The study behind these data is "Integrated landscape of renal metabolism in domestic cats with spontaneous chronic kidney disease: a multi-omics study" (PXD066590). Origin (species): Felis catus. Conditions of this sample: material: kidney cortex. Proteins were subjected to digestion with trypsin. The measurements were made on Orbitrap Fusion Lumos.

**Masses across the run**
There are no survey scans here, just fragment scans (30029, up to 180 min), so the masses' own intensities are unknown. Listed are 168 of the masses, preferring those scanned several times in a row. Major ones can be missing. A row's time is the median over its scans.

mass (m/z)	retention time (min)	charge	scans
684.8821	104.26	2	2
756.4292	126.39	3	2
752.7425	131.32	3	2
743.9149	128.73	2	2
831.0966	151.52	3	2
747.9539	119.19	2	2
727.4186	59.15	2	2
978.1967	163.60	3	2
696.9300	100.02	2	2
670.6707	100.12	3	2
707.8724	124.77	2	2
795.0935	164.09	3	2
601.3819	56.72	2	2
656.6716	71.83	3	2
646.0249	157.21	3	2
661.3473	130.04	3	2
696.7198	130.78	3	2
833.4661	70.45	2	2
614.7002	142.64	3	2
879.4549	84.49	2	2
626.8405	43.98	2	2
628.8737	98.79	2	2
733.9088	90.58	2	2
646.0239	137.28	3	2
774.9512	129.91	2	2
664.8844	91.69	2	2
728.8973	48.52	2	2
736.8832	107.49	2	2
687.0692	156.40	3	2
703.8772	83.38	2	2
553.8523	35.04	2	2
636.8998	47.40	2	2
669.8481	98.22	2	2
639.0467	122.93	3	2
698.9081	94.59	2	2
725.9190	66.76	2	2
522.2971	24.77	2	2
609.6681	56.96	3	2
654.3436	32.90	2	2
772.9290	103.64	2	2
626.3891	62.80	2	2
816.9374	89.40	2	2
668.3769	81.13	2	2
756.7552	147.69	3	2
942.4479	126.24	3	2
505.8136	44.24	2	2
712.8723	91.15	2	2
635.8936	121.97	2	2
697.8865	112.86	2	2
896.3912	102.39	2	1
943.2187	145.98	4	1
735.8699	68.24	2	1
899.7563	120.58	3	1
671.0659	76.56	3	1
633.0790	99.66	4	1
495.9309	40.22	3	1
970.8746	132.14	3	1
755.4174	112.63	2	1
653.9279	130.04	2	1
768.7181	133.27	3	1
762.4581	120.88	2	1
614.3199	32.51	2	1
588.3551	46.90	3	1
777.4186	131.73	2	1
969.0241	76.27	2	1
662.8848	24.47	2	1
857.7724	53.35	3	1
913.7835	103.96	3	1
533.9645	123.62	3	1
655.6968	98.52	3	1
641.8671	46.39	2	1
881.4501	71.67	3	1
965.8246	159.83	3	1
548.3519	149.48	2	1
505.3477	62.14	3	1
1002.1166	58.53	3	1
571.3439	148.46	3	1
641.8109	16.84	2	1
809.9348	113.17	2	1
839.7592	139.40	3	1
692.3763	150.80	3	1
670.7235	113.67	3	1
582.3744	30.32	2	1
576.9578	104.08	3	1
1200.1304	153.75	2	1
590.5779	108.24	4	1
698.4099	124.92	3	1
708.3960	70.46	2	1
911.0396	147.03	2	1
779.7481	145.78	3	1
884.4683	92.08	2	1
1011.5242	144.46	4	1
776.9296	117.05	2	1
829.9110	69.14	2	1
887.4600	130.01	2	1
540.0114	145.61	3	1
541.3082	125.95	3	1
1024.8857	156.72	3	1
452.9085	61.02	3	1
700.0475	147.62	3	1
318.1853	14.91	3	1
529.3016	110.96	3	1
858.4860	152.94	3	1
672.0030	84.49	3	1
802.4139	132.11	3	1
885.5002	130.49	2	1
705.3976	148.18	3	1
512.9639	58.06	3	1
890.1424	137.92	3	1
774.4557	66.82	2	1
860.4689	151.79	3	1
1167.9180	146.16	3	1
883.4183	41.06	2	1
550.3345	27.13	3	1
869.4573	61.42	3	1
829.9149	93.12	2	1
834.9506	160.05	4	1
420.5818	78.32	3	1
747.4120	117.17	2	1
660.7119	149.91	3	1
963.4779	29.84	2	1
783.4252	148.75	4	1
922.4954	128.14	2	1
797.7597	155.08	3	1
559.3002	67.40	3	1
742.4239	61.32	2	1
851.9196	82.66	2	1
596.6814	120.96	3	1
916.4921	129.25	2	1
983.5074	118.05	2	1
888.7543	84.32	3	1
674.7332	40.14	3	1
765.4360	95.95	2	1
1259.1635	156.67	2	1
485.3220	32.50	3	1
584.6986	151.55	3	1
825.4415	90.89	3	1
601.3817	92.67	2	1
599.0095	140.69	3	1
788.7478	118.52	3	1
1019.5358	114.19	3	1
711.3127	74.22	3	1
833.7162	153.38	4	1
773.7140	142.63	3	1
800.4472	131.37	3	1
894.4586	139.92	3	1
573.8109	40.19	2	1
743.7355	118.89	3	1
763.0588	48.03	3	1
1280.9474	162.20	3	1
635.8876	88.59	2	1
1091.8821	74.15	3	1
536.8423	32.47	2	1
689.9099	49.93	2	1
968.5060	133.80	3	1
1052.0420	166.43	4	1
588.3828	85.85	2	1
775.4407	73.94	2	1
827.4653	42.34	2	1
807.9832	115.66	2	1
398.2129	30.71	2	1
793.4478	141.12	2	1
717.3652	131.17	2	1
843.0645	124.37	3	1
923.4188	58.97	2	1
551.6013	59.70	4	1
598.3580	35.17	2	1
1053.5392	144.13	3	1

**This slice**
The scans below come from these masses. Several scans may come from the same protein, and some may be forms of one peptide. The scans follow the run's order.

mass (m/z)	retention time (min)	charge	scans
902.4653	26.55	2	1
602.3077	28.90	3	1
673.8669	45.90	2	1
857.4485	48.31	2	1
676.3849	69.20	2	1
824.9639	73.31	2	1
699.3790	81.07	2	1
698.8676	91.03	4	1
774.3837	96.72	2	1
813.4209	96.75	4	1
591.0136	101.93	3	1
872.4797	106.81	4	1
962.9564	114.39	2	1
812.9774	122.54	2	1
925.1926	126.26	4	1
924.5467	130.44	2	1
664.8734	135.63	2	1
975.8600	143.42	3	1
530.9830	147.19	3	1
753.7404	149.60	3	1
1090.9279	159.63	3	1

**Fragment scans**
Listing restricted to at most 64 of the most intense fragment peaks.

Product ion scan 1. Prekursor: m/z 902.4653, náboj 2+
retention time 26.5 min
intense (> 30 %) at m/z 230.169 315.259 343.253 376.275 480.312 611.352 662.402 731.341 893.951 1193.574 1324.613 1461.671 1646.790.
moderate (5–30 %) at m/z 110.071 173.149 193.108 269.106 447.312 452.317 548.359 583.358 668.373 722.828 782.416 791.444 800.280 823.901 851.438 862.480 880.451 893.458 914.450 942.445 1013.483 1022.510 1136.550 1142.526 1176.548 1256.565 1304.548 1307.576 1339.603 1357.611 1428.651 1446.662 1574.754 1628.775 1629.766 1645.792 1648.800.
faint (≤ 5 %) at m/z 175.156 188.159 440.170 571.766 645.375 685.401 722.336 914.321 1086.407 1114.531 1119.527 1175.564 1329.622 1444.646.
Match: [TMT6plex]-IHMGNC[Carbamidomethyl]AENTAK[TMT6plex] (confidence 99%)
From: Acetyl-CoA acetyltransferase, mitochondrial (ACAT1, A0ABI7XE45)
Assigned peaks: [(110.071, "imm H"), (230.169, "cleaved tag"), (269.106, "int. HM"), (315.259, "a1"), (343.253, "b1"), (376.275, "y1"), (440.170, "int. HMGN"), (447.312, "y2"), (452.317, "a2"), (480.312, "b2"), (548.359, "y3"), (571.766, "b8^2"), (583.358, "a3"), (611.352, "b3"), (645.375, "y4-NH3"), (662.402, "y4"), (668.373, "b4"), (722.336, "y11-H2O^2"), (722.828, "y11-NH3^2"), (731.341, "y11^2"), (782.416, "b5"), (791.444, "y5"), (862.480, "y6"), (893.458, "precursor-H2O^2"), (893.951, "precursor-NH3^2"), (914.450, "a6"), (942.445, "b6"), (1013.483, "b7"), (1022.510, "y7"), (1114.531, "a8"), (1119.527, "y8-NH3"), (1136.550, "y8"), (1142.526, "b8"), (1175.564, "y9-H2O"), (1176.548, "y9-NH3"), (1193.574, "y9"), (1256.565, "b9"), (1324.613, "y10"), (1329.622, "a10"), (1339.603, "b10-H2O"), (1357.611, "b10"), (1428.651, "b11"), (1444.646, "y11-NH3"), (1461.671, "y11")]

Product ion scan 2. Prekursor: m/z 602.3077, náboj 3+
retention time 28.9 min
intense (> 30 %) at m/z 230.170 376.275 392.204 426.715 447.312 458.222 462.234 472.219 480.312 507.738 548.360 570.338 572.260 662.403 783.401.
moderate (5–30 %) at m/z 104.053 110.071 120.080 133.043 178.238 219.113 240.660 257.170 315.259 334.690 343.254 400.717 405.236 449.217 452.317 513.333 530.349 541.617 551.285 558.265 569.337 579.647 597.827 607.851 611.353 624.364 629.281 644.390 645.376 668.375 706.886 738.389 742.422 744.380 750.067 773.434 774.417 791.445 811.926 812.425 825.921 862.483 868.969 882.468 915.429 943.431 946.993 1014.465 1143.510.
Compared with scan 1, the neutral mass is about 0.99 Da heavier. Recurring here: scan 1's b3, b4, y1, y2, y3, y4, y5 and y6. Moved by the same mass, divided by the ion's charge: that scan's b5 to 783.401, b6 to 943.431, b7 to 1014.465, b8 to 1143.510, b8^2 to 572.260.
Match: [TMT6plex]-IHMGN[Deamidated]C[Carbamidomethyl]AENTAK[TMT6plex] (confidence 99%)
From: Acetyl-CoA acetyltransferase, mitochondrial (ACAT1, A0ABI7XE45)
Assigned peaks: [(104.053, "imm M"), (110.071, "imm H"), (133.043, "imm C(cam)"), (230.170, "cleaved tag"), (240.660, "b2^2"), (315.259, "a1"), (334.690, "b4^2"), (343.254, "b1"), (376.275, "y1"), (392.204, "b5^2"), (447.312, "y2"), (452.317, "a2"), (472.219, "b6^2"), (480.312, "b2"), (507.738, "b7^2"), (530.349, "y3-H2O"), (548.360, "y3"), (572.260, "b8^2"), (611.353, "b3"), (629.281, "b9^2"), (644.390, "y4-H2O"), (645.376, "y4-NH3"), (662.403, "y4"), (668.375, "b4"), (773.434, "y5-H2O"), (774.417, "y5-NH3"), (783.401, "b5"), (791.445, "y5"), (862.483, "y6"), (943.431, "b6"), (1014.465, "b7"), (1143.510, "b8")]

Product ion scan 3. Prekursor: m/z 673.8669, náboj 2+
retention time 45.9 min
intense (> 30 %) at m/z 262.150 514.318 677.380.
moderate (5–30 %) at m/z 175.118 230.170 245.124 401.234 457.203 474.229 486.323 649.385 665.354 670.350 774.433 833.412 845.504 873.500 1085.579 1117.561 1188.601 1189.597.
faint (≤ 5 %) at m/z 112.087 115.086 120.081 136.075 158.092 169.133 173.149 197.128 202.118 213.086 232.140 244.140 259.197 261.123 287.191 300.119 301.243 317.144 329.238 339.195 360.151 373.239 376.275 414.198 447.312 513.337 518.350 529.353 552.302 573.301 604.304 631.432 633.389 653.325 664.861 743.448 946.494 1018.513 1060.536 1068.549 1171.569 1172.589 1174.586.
Match: [TMT6plex]-GNIYPVPDSR (confidence 99%)
From: L-2-hydroxyglutarate dehydrogenase, mitochondrial (L2HGDH, A0ABI7WK43)
Assigned peaks: [(112.087, "imm R-NH3"), (136.075, "imm Y"), (158.092, "y1-NH3"), (169.133, "int. PV-CO"), (175.118, "y1"), (197.128, "int. PV"), (213.086, "int. PD"), (230.170, "cleaved tag"), (244.140, "y2-H2O"), (245.124, "y2-NH3"), (259.197, "a1"), (261.123, "int. YP"), (262.150, "y2"), (287.191, "b1"), (300.119, "int. PDS"), (360.151, "y3-NH3"), (373.239, "a2"), (401.234, "b2"), (457.203, "y4-NH3"), (474.229, "y4"), (486.323, "a3"), (514.318, "b3"), (573.301, "y5"), (649.385, "a4"), (653.325, "y6-NH3"), (664.861, "precursor-H2O^2"), (665.354, "precursor-NH3^2"), (670.350, "y6"), (677.380, "b4"), (774.433, "b5"), (833.412, "y7"), (845.504, "a6"), (873.500, "b6"), (946.494, "y8"), (1060.536, "y9"), (1068.549, "b8-NH3"), (1085.579, "b8")]

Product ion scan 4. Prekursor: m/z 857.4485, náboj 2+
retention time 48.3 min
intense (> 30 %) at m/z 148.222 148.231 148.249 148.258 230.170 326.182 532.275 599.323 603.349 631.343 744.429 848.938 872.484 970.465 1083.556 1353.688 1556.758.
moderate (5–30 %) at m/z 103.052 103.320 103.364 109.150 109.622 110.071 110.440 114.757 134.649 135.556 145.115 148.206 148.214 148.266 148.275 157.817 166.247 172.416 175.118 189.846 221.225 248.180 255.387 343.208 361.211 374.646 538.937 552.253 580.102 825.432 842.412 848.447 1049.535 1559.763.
Match: [TMT6plex]-MGNVLQGGEGQAPAR (confidence 99%)
From: Acetyl-CoA acetyltransferase, mitochondrial (ACAT1, A0ABI7XE45)
Assigned peaks: [(175.118, "y1"), (230.170, "cleaved tag"), (326.182, "y3-NH3"), (343.208, "y3"), (361.211, "b1"), (532.275, "b3"), (599.323, "y6"), (603.349, "a4"), (631.343, "b4"), (744.429, "b5"), (842.412, "y9"), (848.447, "precursor-H2O^2"), (848.938, "precursor-NH3^2"), (872.484, "b6"), (970.465, "y10"), (1083.556, "y11"), (1353.688, "y14")]

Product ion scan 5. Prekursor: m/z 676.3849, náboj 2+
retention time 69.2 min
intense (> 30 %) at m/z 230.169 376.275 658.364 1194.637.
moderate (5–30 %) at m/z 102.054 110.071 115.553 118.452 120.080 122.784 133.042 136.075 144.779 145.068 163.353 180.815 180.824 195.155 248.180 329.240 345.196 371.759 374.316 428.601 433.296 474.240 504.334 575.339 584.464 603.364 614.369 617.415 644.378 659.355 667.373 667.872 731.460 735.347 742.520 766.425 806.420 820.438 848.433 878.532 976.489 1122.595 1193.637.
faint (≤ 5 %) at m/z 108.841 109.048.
Match: [TMT6plex]-DEFNLQK[TMT6plex] (confidence 99%)
From: ER membrane protein complex subunit 1 (EMC1, A0ABI7ZPV3)
Assigned peaks: [(102.054, "imm E"), (120.080, "imm F"), (230.169, "cleaved tag"), (345.196, "b1"), (376.275, "y1"), (474.240, "b2"), (504.334, "y2"), (617.415, "y3"), (667.373, "precursor-H2O^2"), (667.872, "precursor-NH3^2"), (731.460, "y4"), (735.347, "b4"), (820.438, "a5"), (848.433, "b5"), (878.532, "y5"), (976.489, "b6")]

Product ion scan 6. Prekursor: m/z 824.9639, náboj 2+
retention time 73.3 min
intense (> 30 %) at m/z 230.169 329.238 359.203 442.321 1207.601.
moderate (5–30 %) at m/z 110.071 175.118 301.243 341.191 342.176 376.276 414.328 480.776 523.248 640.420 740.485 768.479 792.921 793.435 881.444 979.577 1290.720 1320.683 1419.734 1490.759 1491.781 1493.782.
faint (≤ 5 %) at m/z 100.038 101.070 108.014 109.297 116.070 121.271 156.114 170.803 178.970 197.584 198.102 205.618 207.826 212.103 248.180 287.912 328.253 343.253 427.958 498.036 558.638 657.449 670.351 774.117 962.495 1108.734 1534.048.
Match: [TMT6plex]-VLPTQPNPVDPSR (confidence 99%)
From: ER membrane protein complex subunit 1 (EMC1, A0ABI7ZPV3)
Assigned peaks: [(101.070, "imm Q"), (175.118, "y1"), (212.103, "int. PN"), (230.169, "cleaved tag"), (301.243, "a1"), (329.238, "b1"), (341.191, "y3-H2O"), (342.176, "y3-NH3"), (359.203, "y3"), (414.328, "a2"), (442.321, "b2"), (523.248, "int. PNPVD"), (640.420, "b4"), (670.351, "y6"), (740.485, "a5"), (768.479, "b5"), (881.444, "y8"), (979.577, "b7"), (1207.601, "y11"), (1290.720, "b10"), (1320.683, "y12")]

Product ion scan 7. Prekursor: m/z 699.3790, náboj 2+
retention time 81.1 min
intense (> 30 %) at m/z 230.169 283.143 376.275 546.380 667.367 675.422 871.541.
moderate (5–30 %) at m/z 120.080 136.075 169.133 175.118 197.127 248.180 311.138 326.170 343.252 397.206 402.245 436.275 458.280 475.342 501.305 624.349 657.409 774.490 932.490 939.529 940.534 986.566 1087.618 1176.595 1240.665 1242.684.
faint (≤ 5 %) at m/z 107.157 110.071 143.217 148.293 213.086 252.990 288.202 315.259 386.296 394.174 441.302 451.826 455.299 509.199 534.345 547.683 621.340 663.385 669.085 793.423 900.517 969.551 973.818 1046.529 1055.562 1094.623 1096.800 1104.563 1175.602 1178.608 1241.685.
Match: unassigned

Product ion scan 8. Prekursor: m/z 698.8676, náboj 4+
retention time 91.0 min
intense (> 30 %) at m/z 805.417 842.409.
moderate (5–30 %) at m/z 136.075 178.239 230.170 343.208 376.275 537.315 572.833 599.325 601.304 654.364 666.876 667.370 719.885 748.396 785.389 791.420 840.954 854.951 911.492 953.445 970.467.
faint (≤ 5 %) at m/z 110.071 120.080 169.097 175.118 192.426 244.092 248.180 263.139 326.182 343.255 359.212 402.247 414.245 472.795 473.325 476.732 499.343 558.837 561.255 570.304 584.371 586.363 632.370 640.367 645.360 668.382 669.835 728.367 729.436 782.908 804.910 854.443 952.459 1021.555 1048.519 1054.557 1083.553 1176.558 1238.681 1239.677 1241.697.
Match: [TMT6plex]-EEVK[TMT6plex]EAYMGNVLQGGEGQAPAR as its M+1 isotope (confidence 99%)
From: Acetyl-CoA acetyltransferase, mitochondrial (ACAT1, A0ABI7XE45)
Assigned peaks: [(136.075, "imm Y"), (169.097, "int. AP"), (175.118, "y1"), (230.170, "cleaved tag"), (244.092, "int. GGE"), (263.139, "y5-NH3^2"), (326.182, "y3-NH3"), (343.208, "y3"), (359.212, "b1"), (414.245, "y4"), (472.795, "b4^2"), (476.732, "y10-H2O^2"), (537.315, "b5^2"), (572.833, "b6^2"), (599.325, "y6"), (645.360, "b7-H2O^2"), (654.364, "b7^2"), (719.885, "b8^2"), (728.367, "y7"), (748.396, "b9^2"), (785.389, "y8"), (805.417, "b10^2"), (842.409, "y9"), (854.951, "b11^2"), (911.492, "b12^2"), (952.459, "y10-H2O"), (953.445, "y10-NH3"), (970.467, "y10"), (1083.553, "y11")]

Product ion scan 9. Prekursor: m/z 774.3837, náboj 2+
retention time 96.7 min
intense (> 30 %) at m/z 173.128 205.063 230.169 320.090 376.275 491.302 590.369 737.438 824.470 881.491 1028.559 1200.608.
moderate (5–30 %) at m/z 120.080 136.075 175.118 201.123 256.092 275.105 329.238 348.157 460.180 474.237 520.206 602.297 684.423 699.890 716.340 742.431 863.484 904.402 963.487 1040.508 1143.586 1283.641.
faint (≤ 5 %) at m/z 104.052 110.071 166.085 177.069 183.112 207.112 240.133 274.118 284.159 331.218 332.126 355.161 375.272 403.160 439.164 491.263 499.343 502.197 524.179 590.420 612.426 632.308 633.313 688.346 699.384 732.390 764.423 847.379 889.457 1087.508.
Match: unknown

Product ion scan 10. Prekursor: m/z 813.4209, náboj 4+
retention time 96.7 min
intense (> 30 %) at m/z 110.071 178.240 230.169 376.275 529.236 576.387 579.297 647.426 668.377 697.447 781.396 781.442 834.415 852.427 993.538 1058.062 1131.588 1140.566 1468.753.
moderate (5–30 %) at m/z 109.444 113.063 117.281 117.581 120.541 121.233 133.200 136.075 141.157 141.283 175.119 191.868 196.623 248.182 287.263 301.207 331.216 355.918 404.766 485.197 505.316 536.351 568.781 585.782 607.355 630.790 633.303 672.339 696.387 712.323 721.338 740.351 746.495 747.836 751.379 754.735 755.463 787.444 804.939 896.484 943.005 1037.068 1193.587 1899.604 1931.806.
Match: [TMT6plex]-AYDATTHFETTC[Carbamidomethyl]DDIK[TMT6plex]DIYK[TMT6plex]R (confidence 99%)
From: Rab GDP dissociation inhibitor (GDI2, A0ABI7Y7N5)
Assigned peaks: [(110.071, "imm H"), (136.075, "imm Y"), (175.119, "y1"), (230.169, "cleaved tag"), (301.207, "b1"), (404.766, "y4^2"), (568.781, "b8^2"), (579.297, "b3"), (633.303, "b9^2"), (697.447, "y7^2"), (751.379, "b5"), (754.735, "y14^3"), (834.415, "b6-H2O"), (852.427, "b6"), (943.005, "y11^2"), (993.538, "y12^2"), (1058.062, "y13^2"), (1131.588, "y14^2")]

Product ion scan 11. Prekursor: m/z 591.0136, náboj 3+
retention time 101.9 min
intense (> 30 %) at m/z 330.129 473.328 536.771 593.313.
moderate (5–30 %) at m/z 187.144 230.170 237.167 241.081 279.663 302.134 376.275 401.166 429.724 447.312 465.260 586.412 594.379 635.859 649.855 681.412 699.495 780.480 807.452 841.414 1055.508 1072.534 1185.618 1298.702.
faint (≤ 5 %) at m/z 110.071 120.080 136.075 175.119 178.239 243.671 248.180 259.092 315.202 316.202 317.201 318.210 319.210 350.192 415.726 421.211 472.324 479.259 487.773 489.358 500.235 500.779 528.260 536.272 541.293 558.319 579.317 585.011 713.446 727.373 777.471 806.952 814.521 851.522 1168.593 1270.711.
Match: [TMT6plex]-GRDWNVDLIPK[TMT6plex] (confidence 99%)
From: Rab GDP dissociation inhibitor (GDI2, A0ABI7Y7N5)
Assigned peaks: [(230.170, "cleaved tag"), (237.167, "y2^2"), (279.663, "b3^2"), (376.275, "y1"), (421.211, "b5-NH3^2"), (429.724, "b5^2"), (473.328, "y2"), (479.259, "b6^2"), (528.260, "b7-NH3^2"), (536.771, "b7^2"), (541.293, "b3-NH3"), (558.319, "b3"), (585.011, "precursor-H2O^3"), (586.412, "y3"), (593.313, "b8^2"), (649.855, "b9^2"), (699.495, "y4"), (727.373, "b4-NH3"), (814.521, "y5"), (841.414, "b5-NH3"), (1055.508, "b7-NH3"), (1072.534, "b7"), (1168.593, "b8-NH3"), (1185.618, "b8"), (1270.711, "a9"), (1298.702, "b9")]

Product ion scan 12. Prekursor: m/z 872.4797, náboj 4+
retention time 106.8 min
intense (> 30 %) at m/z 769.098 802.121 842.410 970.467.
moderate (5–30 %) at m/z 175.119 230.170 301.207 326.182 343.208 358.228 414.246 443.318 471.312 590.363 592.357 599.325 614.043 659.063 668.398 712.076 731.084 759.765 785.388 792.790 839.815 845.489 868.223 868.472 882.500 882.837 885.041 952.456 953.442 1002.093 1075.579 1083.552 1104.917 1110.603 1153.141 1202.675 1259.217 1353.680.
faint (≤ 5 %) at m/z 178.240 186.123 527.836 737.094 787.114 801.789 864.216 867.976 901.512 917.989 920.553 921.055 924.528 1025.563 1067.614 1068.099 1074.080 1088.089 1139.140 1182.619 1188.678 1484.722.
Against scan 4, the neutral mass is about 1773.01 Da heavier. Recurring here: that scan's y1, y3, y6, y9, y10, y11 and y14.
Match: [TMT6plex]-AGIPK[TMT6plex]EEVK[TMT6plex]EAYMGNVLQGGEGQAPAR (confidence 99%)
From: Acetyl-CoA acetyltransferase, mitochondrial (ACAT1, A0ABI7XE45)
Assigned peaks: [(175.119, "y1"), (230.170, "cleaved tag"), (301.207, "b1"), (326.182, "y3-NH3"), (343.208, "y3"), (358.228, "b2"), (414.246, "y4"), (443.318, "a3"), (471.312, "b3"), (527.836, "b6^2"), (590.363, "b10^3"), (592.357, "b7^2"), (599.325, "y6"), (614.043, "b11^3"), (668.398, "b12^3"), (712.076, "b13^3"), (731.084, "b14^3"), (769.098, "b15^3"), (785.388, "y8"), (802.121, "b16^3"), (839.815, "b17^3"), (842.410, "y9"), (867.976, "precursor-H2O^4"), (868.223, "precursor-NH3^4"), (868.472, "precursor-NH3^4 isotope"), (882.500, "b18^3"), (882.837, "b18^3 isotope"), (885.041, "b10^2"), (901.512, "b19^3"), (920.553, "b11^2"), (921.055, "b11^2 isotope"), (952.456, "y10-H2O"), (953.442, "y10-NH3"), (970.467, "y10"), (1002.093, "b12^2"), (1067.614, "b13^2"), (1083.552, "y11"), (1153.141, "b15^2"), (1182.619, "y12"), (1202.675, "b16^2"), (1259.217, "b17^2"), (1353.680, "y14"), (1484.722, "y15")]

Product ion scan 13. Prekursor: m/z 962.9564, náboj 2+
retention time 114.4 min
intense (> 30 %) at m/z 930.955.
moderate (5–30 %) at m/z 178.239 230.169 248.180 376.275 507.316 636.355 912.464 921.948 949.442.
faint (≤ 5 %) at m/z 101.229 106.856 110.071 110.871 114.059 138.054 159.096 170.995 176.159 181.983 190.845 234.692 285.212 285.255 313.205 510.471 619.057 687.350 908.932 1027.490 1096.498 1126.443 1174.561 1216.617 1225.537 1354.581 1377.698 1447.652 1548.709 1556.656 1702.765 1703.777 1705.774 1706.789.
Match: [TMT6plex]-M[Oxidation]TGSEFDFEEMK[TMT6plex] (confidence 99%)
From: Rab GDP dissociation inhibitor (GDI2, A0ABI7Y7N5)
Assigned peaks: [(230.169, "cleaved tag"), (376.275, "y1"), (507.316, "y2"), (636.355, "y3"), (687.350, "b5-CH4SO"), (912.464, "y5"), (930.955, "precursor-CH4SO^2"), (949.442, "b7-CH4SO"), (1027.490, "y6"), (1174.561, "y7"), (1447.652, "y10"), (1548.709, "y11")]

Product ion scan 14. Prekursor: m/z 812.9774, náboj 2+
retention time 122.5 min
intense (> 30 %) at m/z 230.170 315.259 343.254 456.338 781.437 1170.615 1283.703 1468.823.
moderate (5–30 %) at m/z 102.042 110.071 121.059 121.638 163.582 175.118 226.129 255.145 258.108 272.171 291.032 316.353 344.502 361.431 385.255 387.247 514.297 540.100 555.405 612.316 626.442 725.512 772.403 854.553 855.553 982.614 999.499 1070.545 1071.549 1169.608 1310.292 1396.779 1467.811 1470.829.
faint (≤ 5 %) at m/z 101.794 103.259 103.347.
Match: [TMT6plex]-LIVAVEQEEIPR (confidence 99%)
From: L-2-hydroxyglutarate dehydrogenase, mitochondrial (L2HGDH, A0ABI7WK43)
Assigned peaks: [(175.118, "y1"), (230.170, "cleaved tag"), (255.145, "y2-NH3"), (272.171, "y2"), (315.259, "a1"), (343.254, "b1"), (385.255, "y3"), (456.338, "b2"), (514.297, "y4"), (555.405, "b3"), (626.442, "b4"), (725.512, "b5"), (854.553, "b6"), (855.553, "b6 isotope"), (982.614, "b7"), (999.499, "y8"), (1070.545, "y9"), (1169.608, "y10")]

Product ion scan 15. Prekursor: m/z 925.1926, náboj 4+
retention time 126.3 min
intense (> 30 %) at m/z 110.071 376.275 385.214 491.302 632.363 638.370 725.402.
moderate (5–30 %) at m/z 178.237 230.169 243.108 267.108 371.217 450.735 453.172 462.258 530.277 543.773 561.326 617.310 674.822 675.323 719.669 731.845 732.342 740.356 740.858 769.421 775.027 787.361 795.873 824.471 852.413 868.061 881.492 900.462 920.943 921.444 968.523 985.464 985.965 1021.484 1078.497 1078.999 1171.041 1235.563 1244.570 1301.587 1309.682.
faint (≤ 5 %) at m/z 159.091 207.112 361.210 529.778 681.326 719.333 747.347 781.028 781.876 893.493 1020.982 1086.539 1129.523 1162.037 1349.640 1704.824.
Match: unknown
Part of the spectrum fits: [TMT6plex]-MTVAHMWFDNQIHEADTTENQSGVSFDK[TMT6plex], 4+, precursor 924.94. Ions: y1 376.275, b2 462.258, y2 491.302, b3 561.326, b4 632.363, y3 638.370, y4 725.402, b5 769.421, y5 824.471, y6 881.492, b6 900.462, y7 968.523, b7 1086.539

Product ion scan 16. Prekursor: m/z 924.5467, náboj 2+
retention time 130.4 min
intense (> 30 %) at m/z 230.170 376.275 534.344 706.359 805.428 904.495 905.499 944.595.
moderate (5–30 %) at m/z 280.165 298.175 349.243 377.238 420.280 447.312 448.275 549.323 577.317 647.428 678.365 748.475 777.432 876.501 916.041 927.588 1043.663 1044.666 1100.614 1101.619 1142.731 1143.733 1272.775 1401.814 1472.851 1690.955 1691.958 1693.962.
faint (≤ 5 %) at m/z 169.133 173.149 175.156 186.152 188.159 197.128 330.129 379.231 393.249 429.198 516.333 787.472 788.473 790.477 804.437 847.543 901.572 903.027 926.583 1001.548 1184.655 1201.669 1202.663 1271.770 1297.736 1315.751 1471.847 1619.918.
Match: [TMT6plex]-FAEEVVPVTISAK[TMT6plex] (confidence 99%)
From: Acetyl-CoA acetyltransferase, mitochondrial (ACAT1, A0ABI7XE45)
Assigned peaks: [(169.133, "int. VP-CO"), (197.128, "int. VP"), (230.170, "cleaved tag"), (280.165, "int. PVT-H2O"), (298.175, "int. PVT"), (330.129, "int. AEE"), (349.243, "a1"), (376.275, "y1"), (377.238, "b1"), (420.280, "a2"), (429.198, "int. AEEV"), (447.312, "y2"), (448.275, "b2"), (516.333, "y3-H2O"), (534.344, "y3"), (549.323, "a3"), (577.317, "b3"), (647.428, "y4"), (678.365, "a4"), (706.359, "b4"), (748.475, "y5"), (777.432, "a5"), (805.428, "b5"), (847.543, "y6"), (876.501, "a6"), (904.495, "b6"), (905.499, "b6 isotope"), (926.583, "y7-H2O"), (944.595, "y7"), (1001.548, "b7"), (1043.663, "y8"), (1100.614, "b8"), (1142.731, "y9"), (1201.669, "b9"), (1202.663, "b9 isotope"), (1271.770, "y10"), (1471.847, "y12")]

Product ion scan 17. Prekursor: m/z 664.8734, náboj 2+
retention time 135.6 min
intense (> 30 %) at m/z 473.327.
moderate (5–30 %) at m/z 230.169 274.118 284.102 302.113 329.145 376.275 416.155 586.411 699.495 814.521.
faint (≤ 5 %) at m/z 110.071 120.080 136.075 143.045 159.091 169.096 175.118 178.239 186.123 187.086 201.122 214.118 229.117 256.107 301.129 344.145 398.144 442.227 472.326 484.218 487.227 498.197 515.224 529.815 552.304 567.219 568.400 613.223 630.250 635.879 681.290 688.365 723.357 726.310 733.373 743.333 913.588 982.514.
Relative to scan 11, this peptide measures about 442.29 Da lighter. The peaks in common include that scan's y1, y2, y3, y4 and y5. Moved by the same mass: scan 11's b7 to 630.250 (b5 here), b8 to 743.333 (b6 here).
Match: DWNVDLIPK[TMT6plex] (confidence 99%)
From: Rab GDP dissociation inhibitor (GDI2, A0ABI7Y7N5)
Assigned peaks: [(159.091, "imm W"), (186.123, "int. NV-CO"), (201.122, "int. DL-CO"), (214.118, "int. NV"), (229.117, "int. DL"), (230.169, "cleaved tag"), (274.118, "a2"), (284.102, "b2-H2O"), (301.129, "int. WN"), (302.113, "b2"), (329.145, "int. NVD"), (376.275, "y1"), (398.144, "b3-H2O"), (416.155, "b3"), (442.227, "int. NVDL"), (473.327, "y2"), (487.227, "a4"), (498.197, "b4-NH3"), (515.224, "b4"), (568.400, "y3-H2O"), (586.411, "y3"), (613.223, "b5-NH3"), (630.250, "b5"), (699.495, "y4"), (726.310, "b6-NH3"), (743.333, "b6"), (814.521, "y5"), (913.588, "y6")]

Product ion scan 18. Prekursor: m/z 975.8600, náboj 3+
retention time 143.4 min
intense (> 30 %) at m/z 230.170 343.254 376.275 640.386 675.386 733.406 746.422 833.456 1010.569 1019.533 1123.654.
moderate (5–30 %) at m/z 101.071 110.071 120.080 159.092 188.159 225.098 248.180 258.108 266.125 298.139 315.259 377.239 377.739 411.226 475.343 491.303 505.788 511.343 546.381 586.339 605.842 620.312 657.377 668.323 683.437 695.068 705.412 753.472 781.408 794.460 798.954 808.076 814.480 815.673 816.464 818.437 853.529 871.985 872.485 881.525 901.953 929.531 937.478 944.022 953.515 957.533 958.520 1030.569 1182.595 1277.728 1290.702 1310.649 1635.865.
Match: [TMT6plex]-VEGAFPVTM[Oxidation]LPGDGVGPELMHAVK[TMT6plex] (confidence 90%)
From: Isocitrate dehydrogenase [NAD] subunit, mitochondrial (IDH3B, A0ABI7Z059)
Assigned peaks: [(110.071, "imm H"), (120.080, "imm F"), (230.170, "cleaved tag"), (258.108, "int. EGA"), (376.275, "y1"), (475.343, "y2"), (546.381, "y3"), (586.339, "b4"), (605.842, "y9^2"), (683.437, "y4"), (705.412, "a5"), (733.406, "b5"), (814.480, "y5"), (818.437, "y14^2"), (929.531, "b7"), (1030.569, "b8"), (1290.702, "b10"), (1635.865, "y14")]
Apparently also in the isolation window: [TMT6plex]-LPAELQELPGLSHQYWSAPSDK[TMT6plex], 3+, precursor 975.52. Ions: y2 491.303, b3 511.343, b4 640.386, y4 675.386, y5 746.422, b5 753.472, y6 833.456, b6 881.525, b7 1010.569, y7 1019.533, b8 1123.654, y8 1182.595, b10 1277.728, y9 1310.649

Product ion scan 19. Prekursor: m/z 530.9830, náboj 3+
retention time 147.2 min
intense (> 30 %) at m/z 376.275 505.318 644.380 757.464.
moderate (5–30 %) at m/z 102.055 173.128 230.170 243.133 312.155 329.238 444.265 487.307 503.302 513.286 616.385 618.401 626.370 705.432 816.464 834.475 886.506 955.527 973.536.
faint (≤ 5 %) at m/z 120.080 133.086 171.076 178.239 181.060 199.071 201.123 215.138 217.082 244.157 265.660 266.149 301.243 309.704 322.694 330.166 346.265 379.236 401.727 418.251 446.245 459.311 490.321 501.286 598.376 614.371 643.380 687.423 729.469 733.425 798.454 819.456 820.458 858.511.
Match: [TMT6plex]-VDSLLESLEK[TMT6plex] (confidence 99%)
From: RRM domain-containing protein (HNRNPC, A0ABI7XH28)
Assigned peaks: [(102.055, "imm E"), (173.128, "int. SL-CO"), (199.071, "int. ES-H2O"), (201.123, "int. SL"), (215.138, "int. LE-CO"), (217.082, "int. ES"), (230.170, "cleaved tag"), (243.133, "int. LE"), (244.157, "y2-H2O^2"), (301.243, "a1"), (309.704, "y3^2"), (312.155, "int. LES-H2O"), (329.238, "b1"), (330.166, "int. LES"), (376.275, "y1"), (444.265, "b2"), (487.307, "y2-H2O"), (503.302, "a3"), (505.318, "y2"), (513.286, "b3-H2O"), (616.385, "a4"), (618.401, "y3"), (626.370, "b4-H2O"), (644.380, "b4"), (687.423, "y4-H2O"), (705.432, "y4"), (729.469, "a5"), (757.464, "b5"), (816.464, "y5-H2O"), (834.475, "y5"), (858.511, "a6"), (886.506, "b6"), (955.527, "b7-H2O"), (973.536, "b7")]

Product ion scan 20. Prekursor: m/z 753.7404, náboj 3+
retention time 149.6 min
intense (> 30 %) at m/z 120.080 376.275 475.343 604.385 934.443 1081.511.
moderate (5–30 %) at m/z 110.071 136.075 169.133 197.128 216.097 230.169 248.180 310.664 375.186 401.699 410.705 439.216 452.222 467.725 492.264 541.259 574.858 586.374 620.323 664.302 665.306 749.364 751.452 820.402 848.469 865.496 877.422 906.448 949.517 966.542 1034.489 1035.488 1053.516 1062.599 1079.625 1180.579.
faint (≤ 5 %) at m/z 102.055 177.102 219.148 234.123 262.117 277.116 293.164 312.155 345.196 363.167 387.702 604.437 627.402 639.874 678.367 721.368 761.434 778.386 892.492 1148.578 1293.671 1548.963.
Match: [TMT6plex]-DFQEAGGFVLTNFEVK[TMT6plex] (confidence 99%)
From: L-2-hydroxyglutarate dehydrogenase, mitochondrial (L2HGDH, A0ABI7WK43)
Assigned peaks: [(102.055, "imm E"), (120.080, "imm F"), (216.097, "int. TN"), (230.169, "cleaved tag"), (234.123, "int. NF-CO"), (262.117, "int. NF"), (277.116, "int. FE"), (345.196, "b1"), (363.167, "int. TNF"), (376.275, "y1"), (475.343, "y2"), (492.264, "b2"), (586.374, "y3-H2O"), (604.385, "y3"), (620.323, "b3"), (721.368, "a4"), (749.364, "b4"), (751.452, "y4"), (820.402, "b5"), (848.469, "y5-NH3"), (865.496, "y5"), (877.422, "b6"), (906.448, "a7"), (934.443, "b7"), (949.517, "y6-NH3"), (966.542, "y6"), (1053.516, "a8"), (1062.599, "y7-NH3"), (1079.625, "y7"), (1081.511, "b8"), (1180.579, "b9"), (1293.671, "b10")]

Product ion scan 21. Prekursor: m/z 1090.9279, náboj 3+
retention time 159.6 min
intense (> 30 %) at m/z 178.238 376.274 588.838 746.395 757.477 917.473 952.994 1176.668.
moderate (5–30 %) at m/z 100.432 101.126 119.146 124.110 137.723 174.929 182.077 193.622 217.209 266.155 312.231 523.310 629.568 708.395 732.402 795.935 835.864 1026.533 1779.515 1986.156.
Match: [TMT6plex]-K[TMT6plex]EDITMWEVNEAFSLVVLANM[Oxidation]K[TMT6plex] (confidence 90%)
From: Acetyl-CoA acetyltransferase, mitochondrial (ACAT1, A0ABI7XE45)
Assigned peaks: [(376.274, "y1"), (523.310, "y2"), (588.838, "b6^2"), (708.395, "y4"), (746.395, "b8^2"), (757.477, "y5-CH4SO"), (795.935, "b9^2"), (917.473, "b11^2"), (952.994, "b12^2"), (1026.533, "b13^2"), (1176.668, "b6")]

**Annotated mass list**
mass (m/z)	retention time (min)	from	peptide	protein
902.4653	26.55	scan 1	[TMT6plex]-IHMGNC[Carbamidomethyl]AENTAK[TMT6plex]	ACAT1
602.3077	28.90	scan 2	[TMT6plex]-IHMGN[Deamidated]C[Carbamidomethyl]AENTAK[TMT6plex]	ACAT1
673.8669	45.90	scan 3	[TMT6plex]-GNIYPVPDSR	L2HGDH
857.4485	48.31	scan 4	[TMT6plex]-MGNVLQGGEGQAPAR	ACAT1
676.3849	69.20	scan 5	[TMT6plex]-DEFNLQK[TMT6plex]	EMC1
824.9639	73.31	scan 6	[TMT6plex]-VLPTQPNPVDPSR	EMC1
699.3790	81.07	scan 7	unknown	-
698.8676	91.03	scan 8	[TMT6plex]-EEVK[TMT6plex]EAYMGNVLQGGEGQAPAR as its M+1 isotope	ACAT1
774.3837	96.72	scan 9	unknown	-
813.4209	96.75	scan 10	[TMT6plex]-AYDATTHFETTC[Carbamidomethyl]DDIK[TMT6plex]DIYK[TMT6plex]R	GDI2
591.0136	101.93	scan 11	[TMT6plex]-GRDWNVDLIPK[TMT6plex]	GDI2
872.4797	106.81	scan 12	[TMT6plex]-AGIPK[TMT6plex]EEVK[TMT6plex]EAYMGNVLQGGEGQAPAR	ACAT1
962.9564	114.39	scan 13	[TMT6plex]-M[Oxidation]TGSEFDFEEMK[TMT6plex]	GDI2
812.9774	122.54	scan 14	[TMT6plex]-LIVAVEQEEIPR	L2HGDH
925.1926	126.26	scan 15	unknown	-
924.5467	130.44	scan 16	[TMT6plex]-FAEEVVPVTISAK[TMT6plex]	ACAT1
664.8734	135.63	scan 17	DWNVDLIPK[TMT6plex]	GDI2
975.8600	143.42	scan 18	[TMT6plex]-VEGAFPVTM[Oxidation]LPGDGVGPELMHAVK[TMT6plex]	IDH3B
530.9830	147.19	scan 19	[TMT6plex]-VDSLLESLEK[TMT6plex]	HNRNPC
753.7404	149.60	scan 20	[TMT6plex]-DFQEAGGFVLTNFEVK[TMT6plex]	L2HGDH
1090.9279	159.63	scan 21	[TMT6plex]-K[TMT6plex]EDITMWEVNEAFSLVVLANM[Oxidation]K[TMT6plex]	ACAT1

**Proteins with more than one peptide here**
- Scans 1, 2, 4, 8, 12, 16 and 21: 6 peptides of Acetyl-CoA acetyltransferase, mitochondrial (ACAT1, A0ABI7XE45). These scans cover residues 79-105, 191-202, 231-243 and 344-365 of its 427 residues.
- Scans 3, 14 and 20: 3 peptides of L-2-hydroxyglutarate dehydrogenase, mitochondrial (L2HGDH, A0ABI7WK43). These scans cover residues 143-154, 211-226 and 304-313 of its 469 residues.
- Scans 5 and 6: 2 peptides of ER membrane protein complex subunit 1 (EMC1, A0ABI7ZPV3). These scans cover residues 300-312 and 550-556 of its 1015 residues.
- Scans 10, 11, 13 and 17: 4 peptides of Rab GDP dissociation inhibitor (GDI2, A0ABI7Y7N5). These scans cover residues 69-79 and 403-435 of its 445 residues.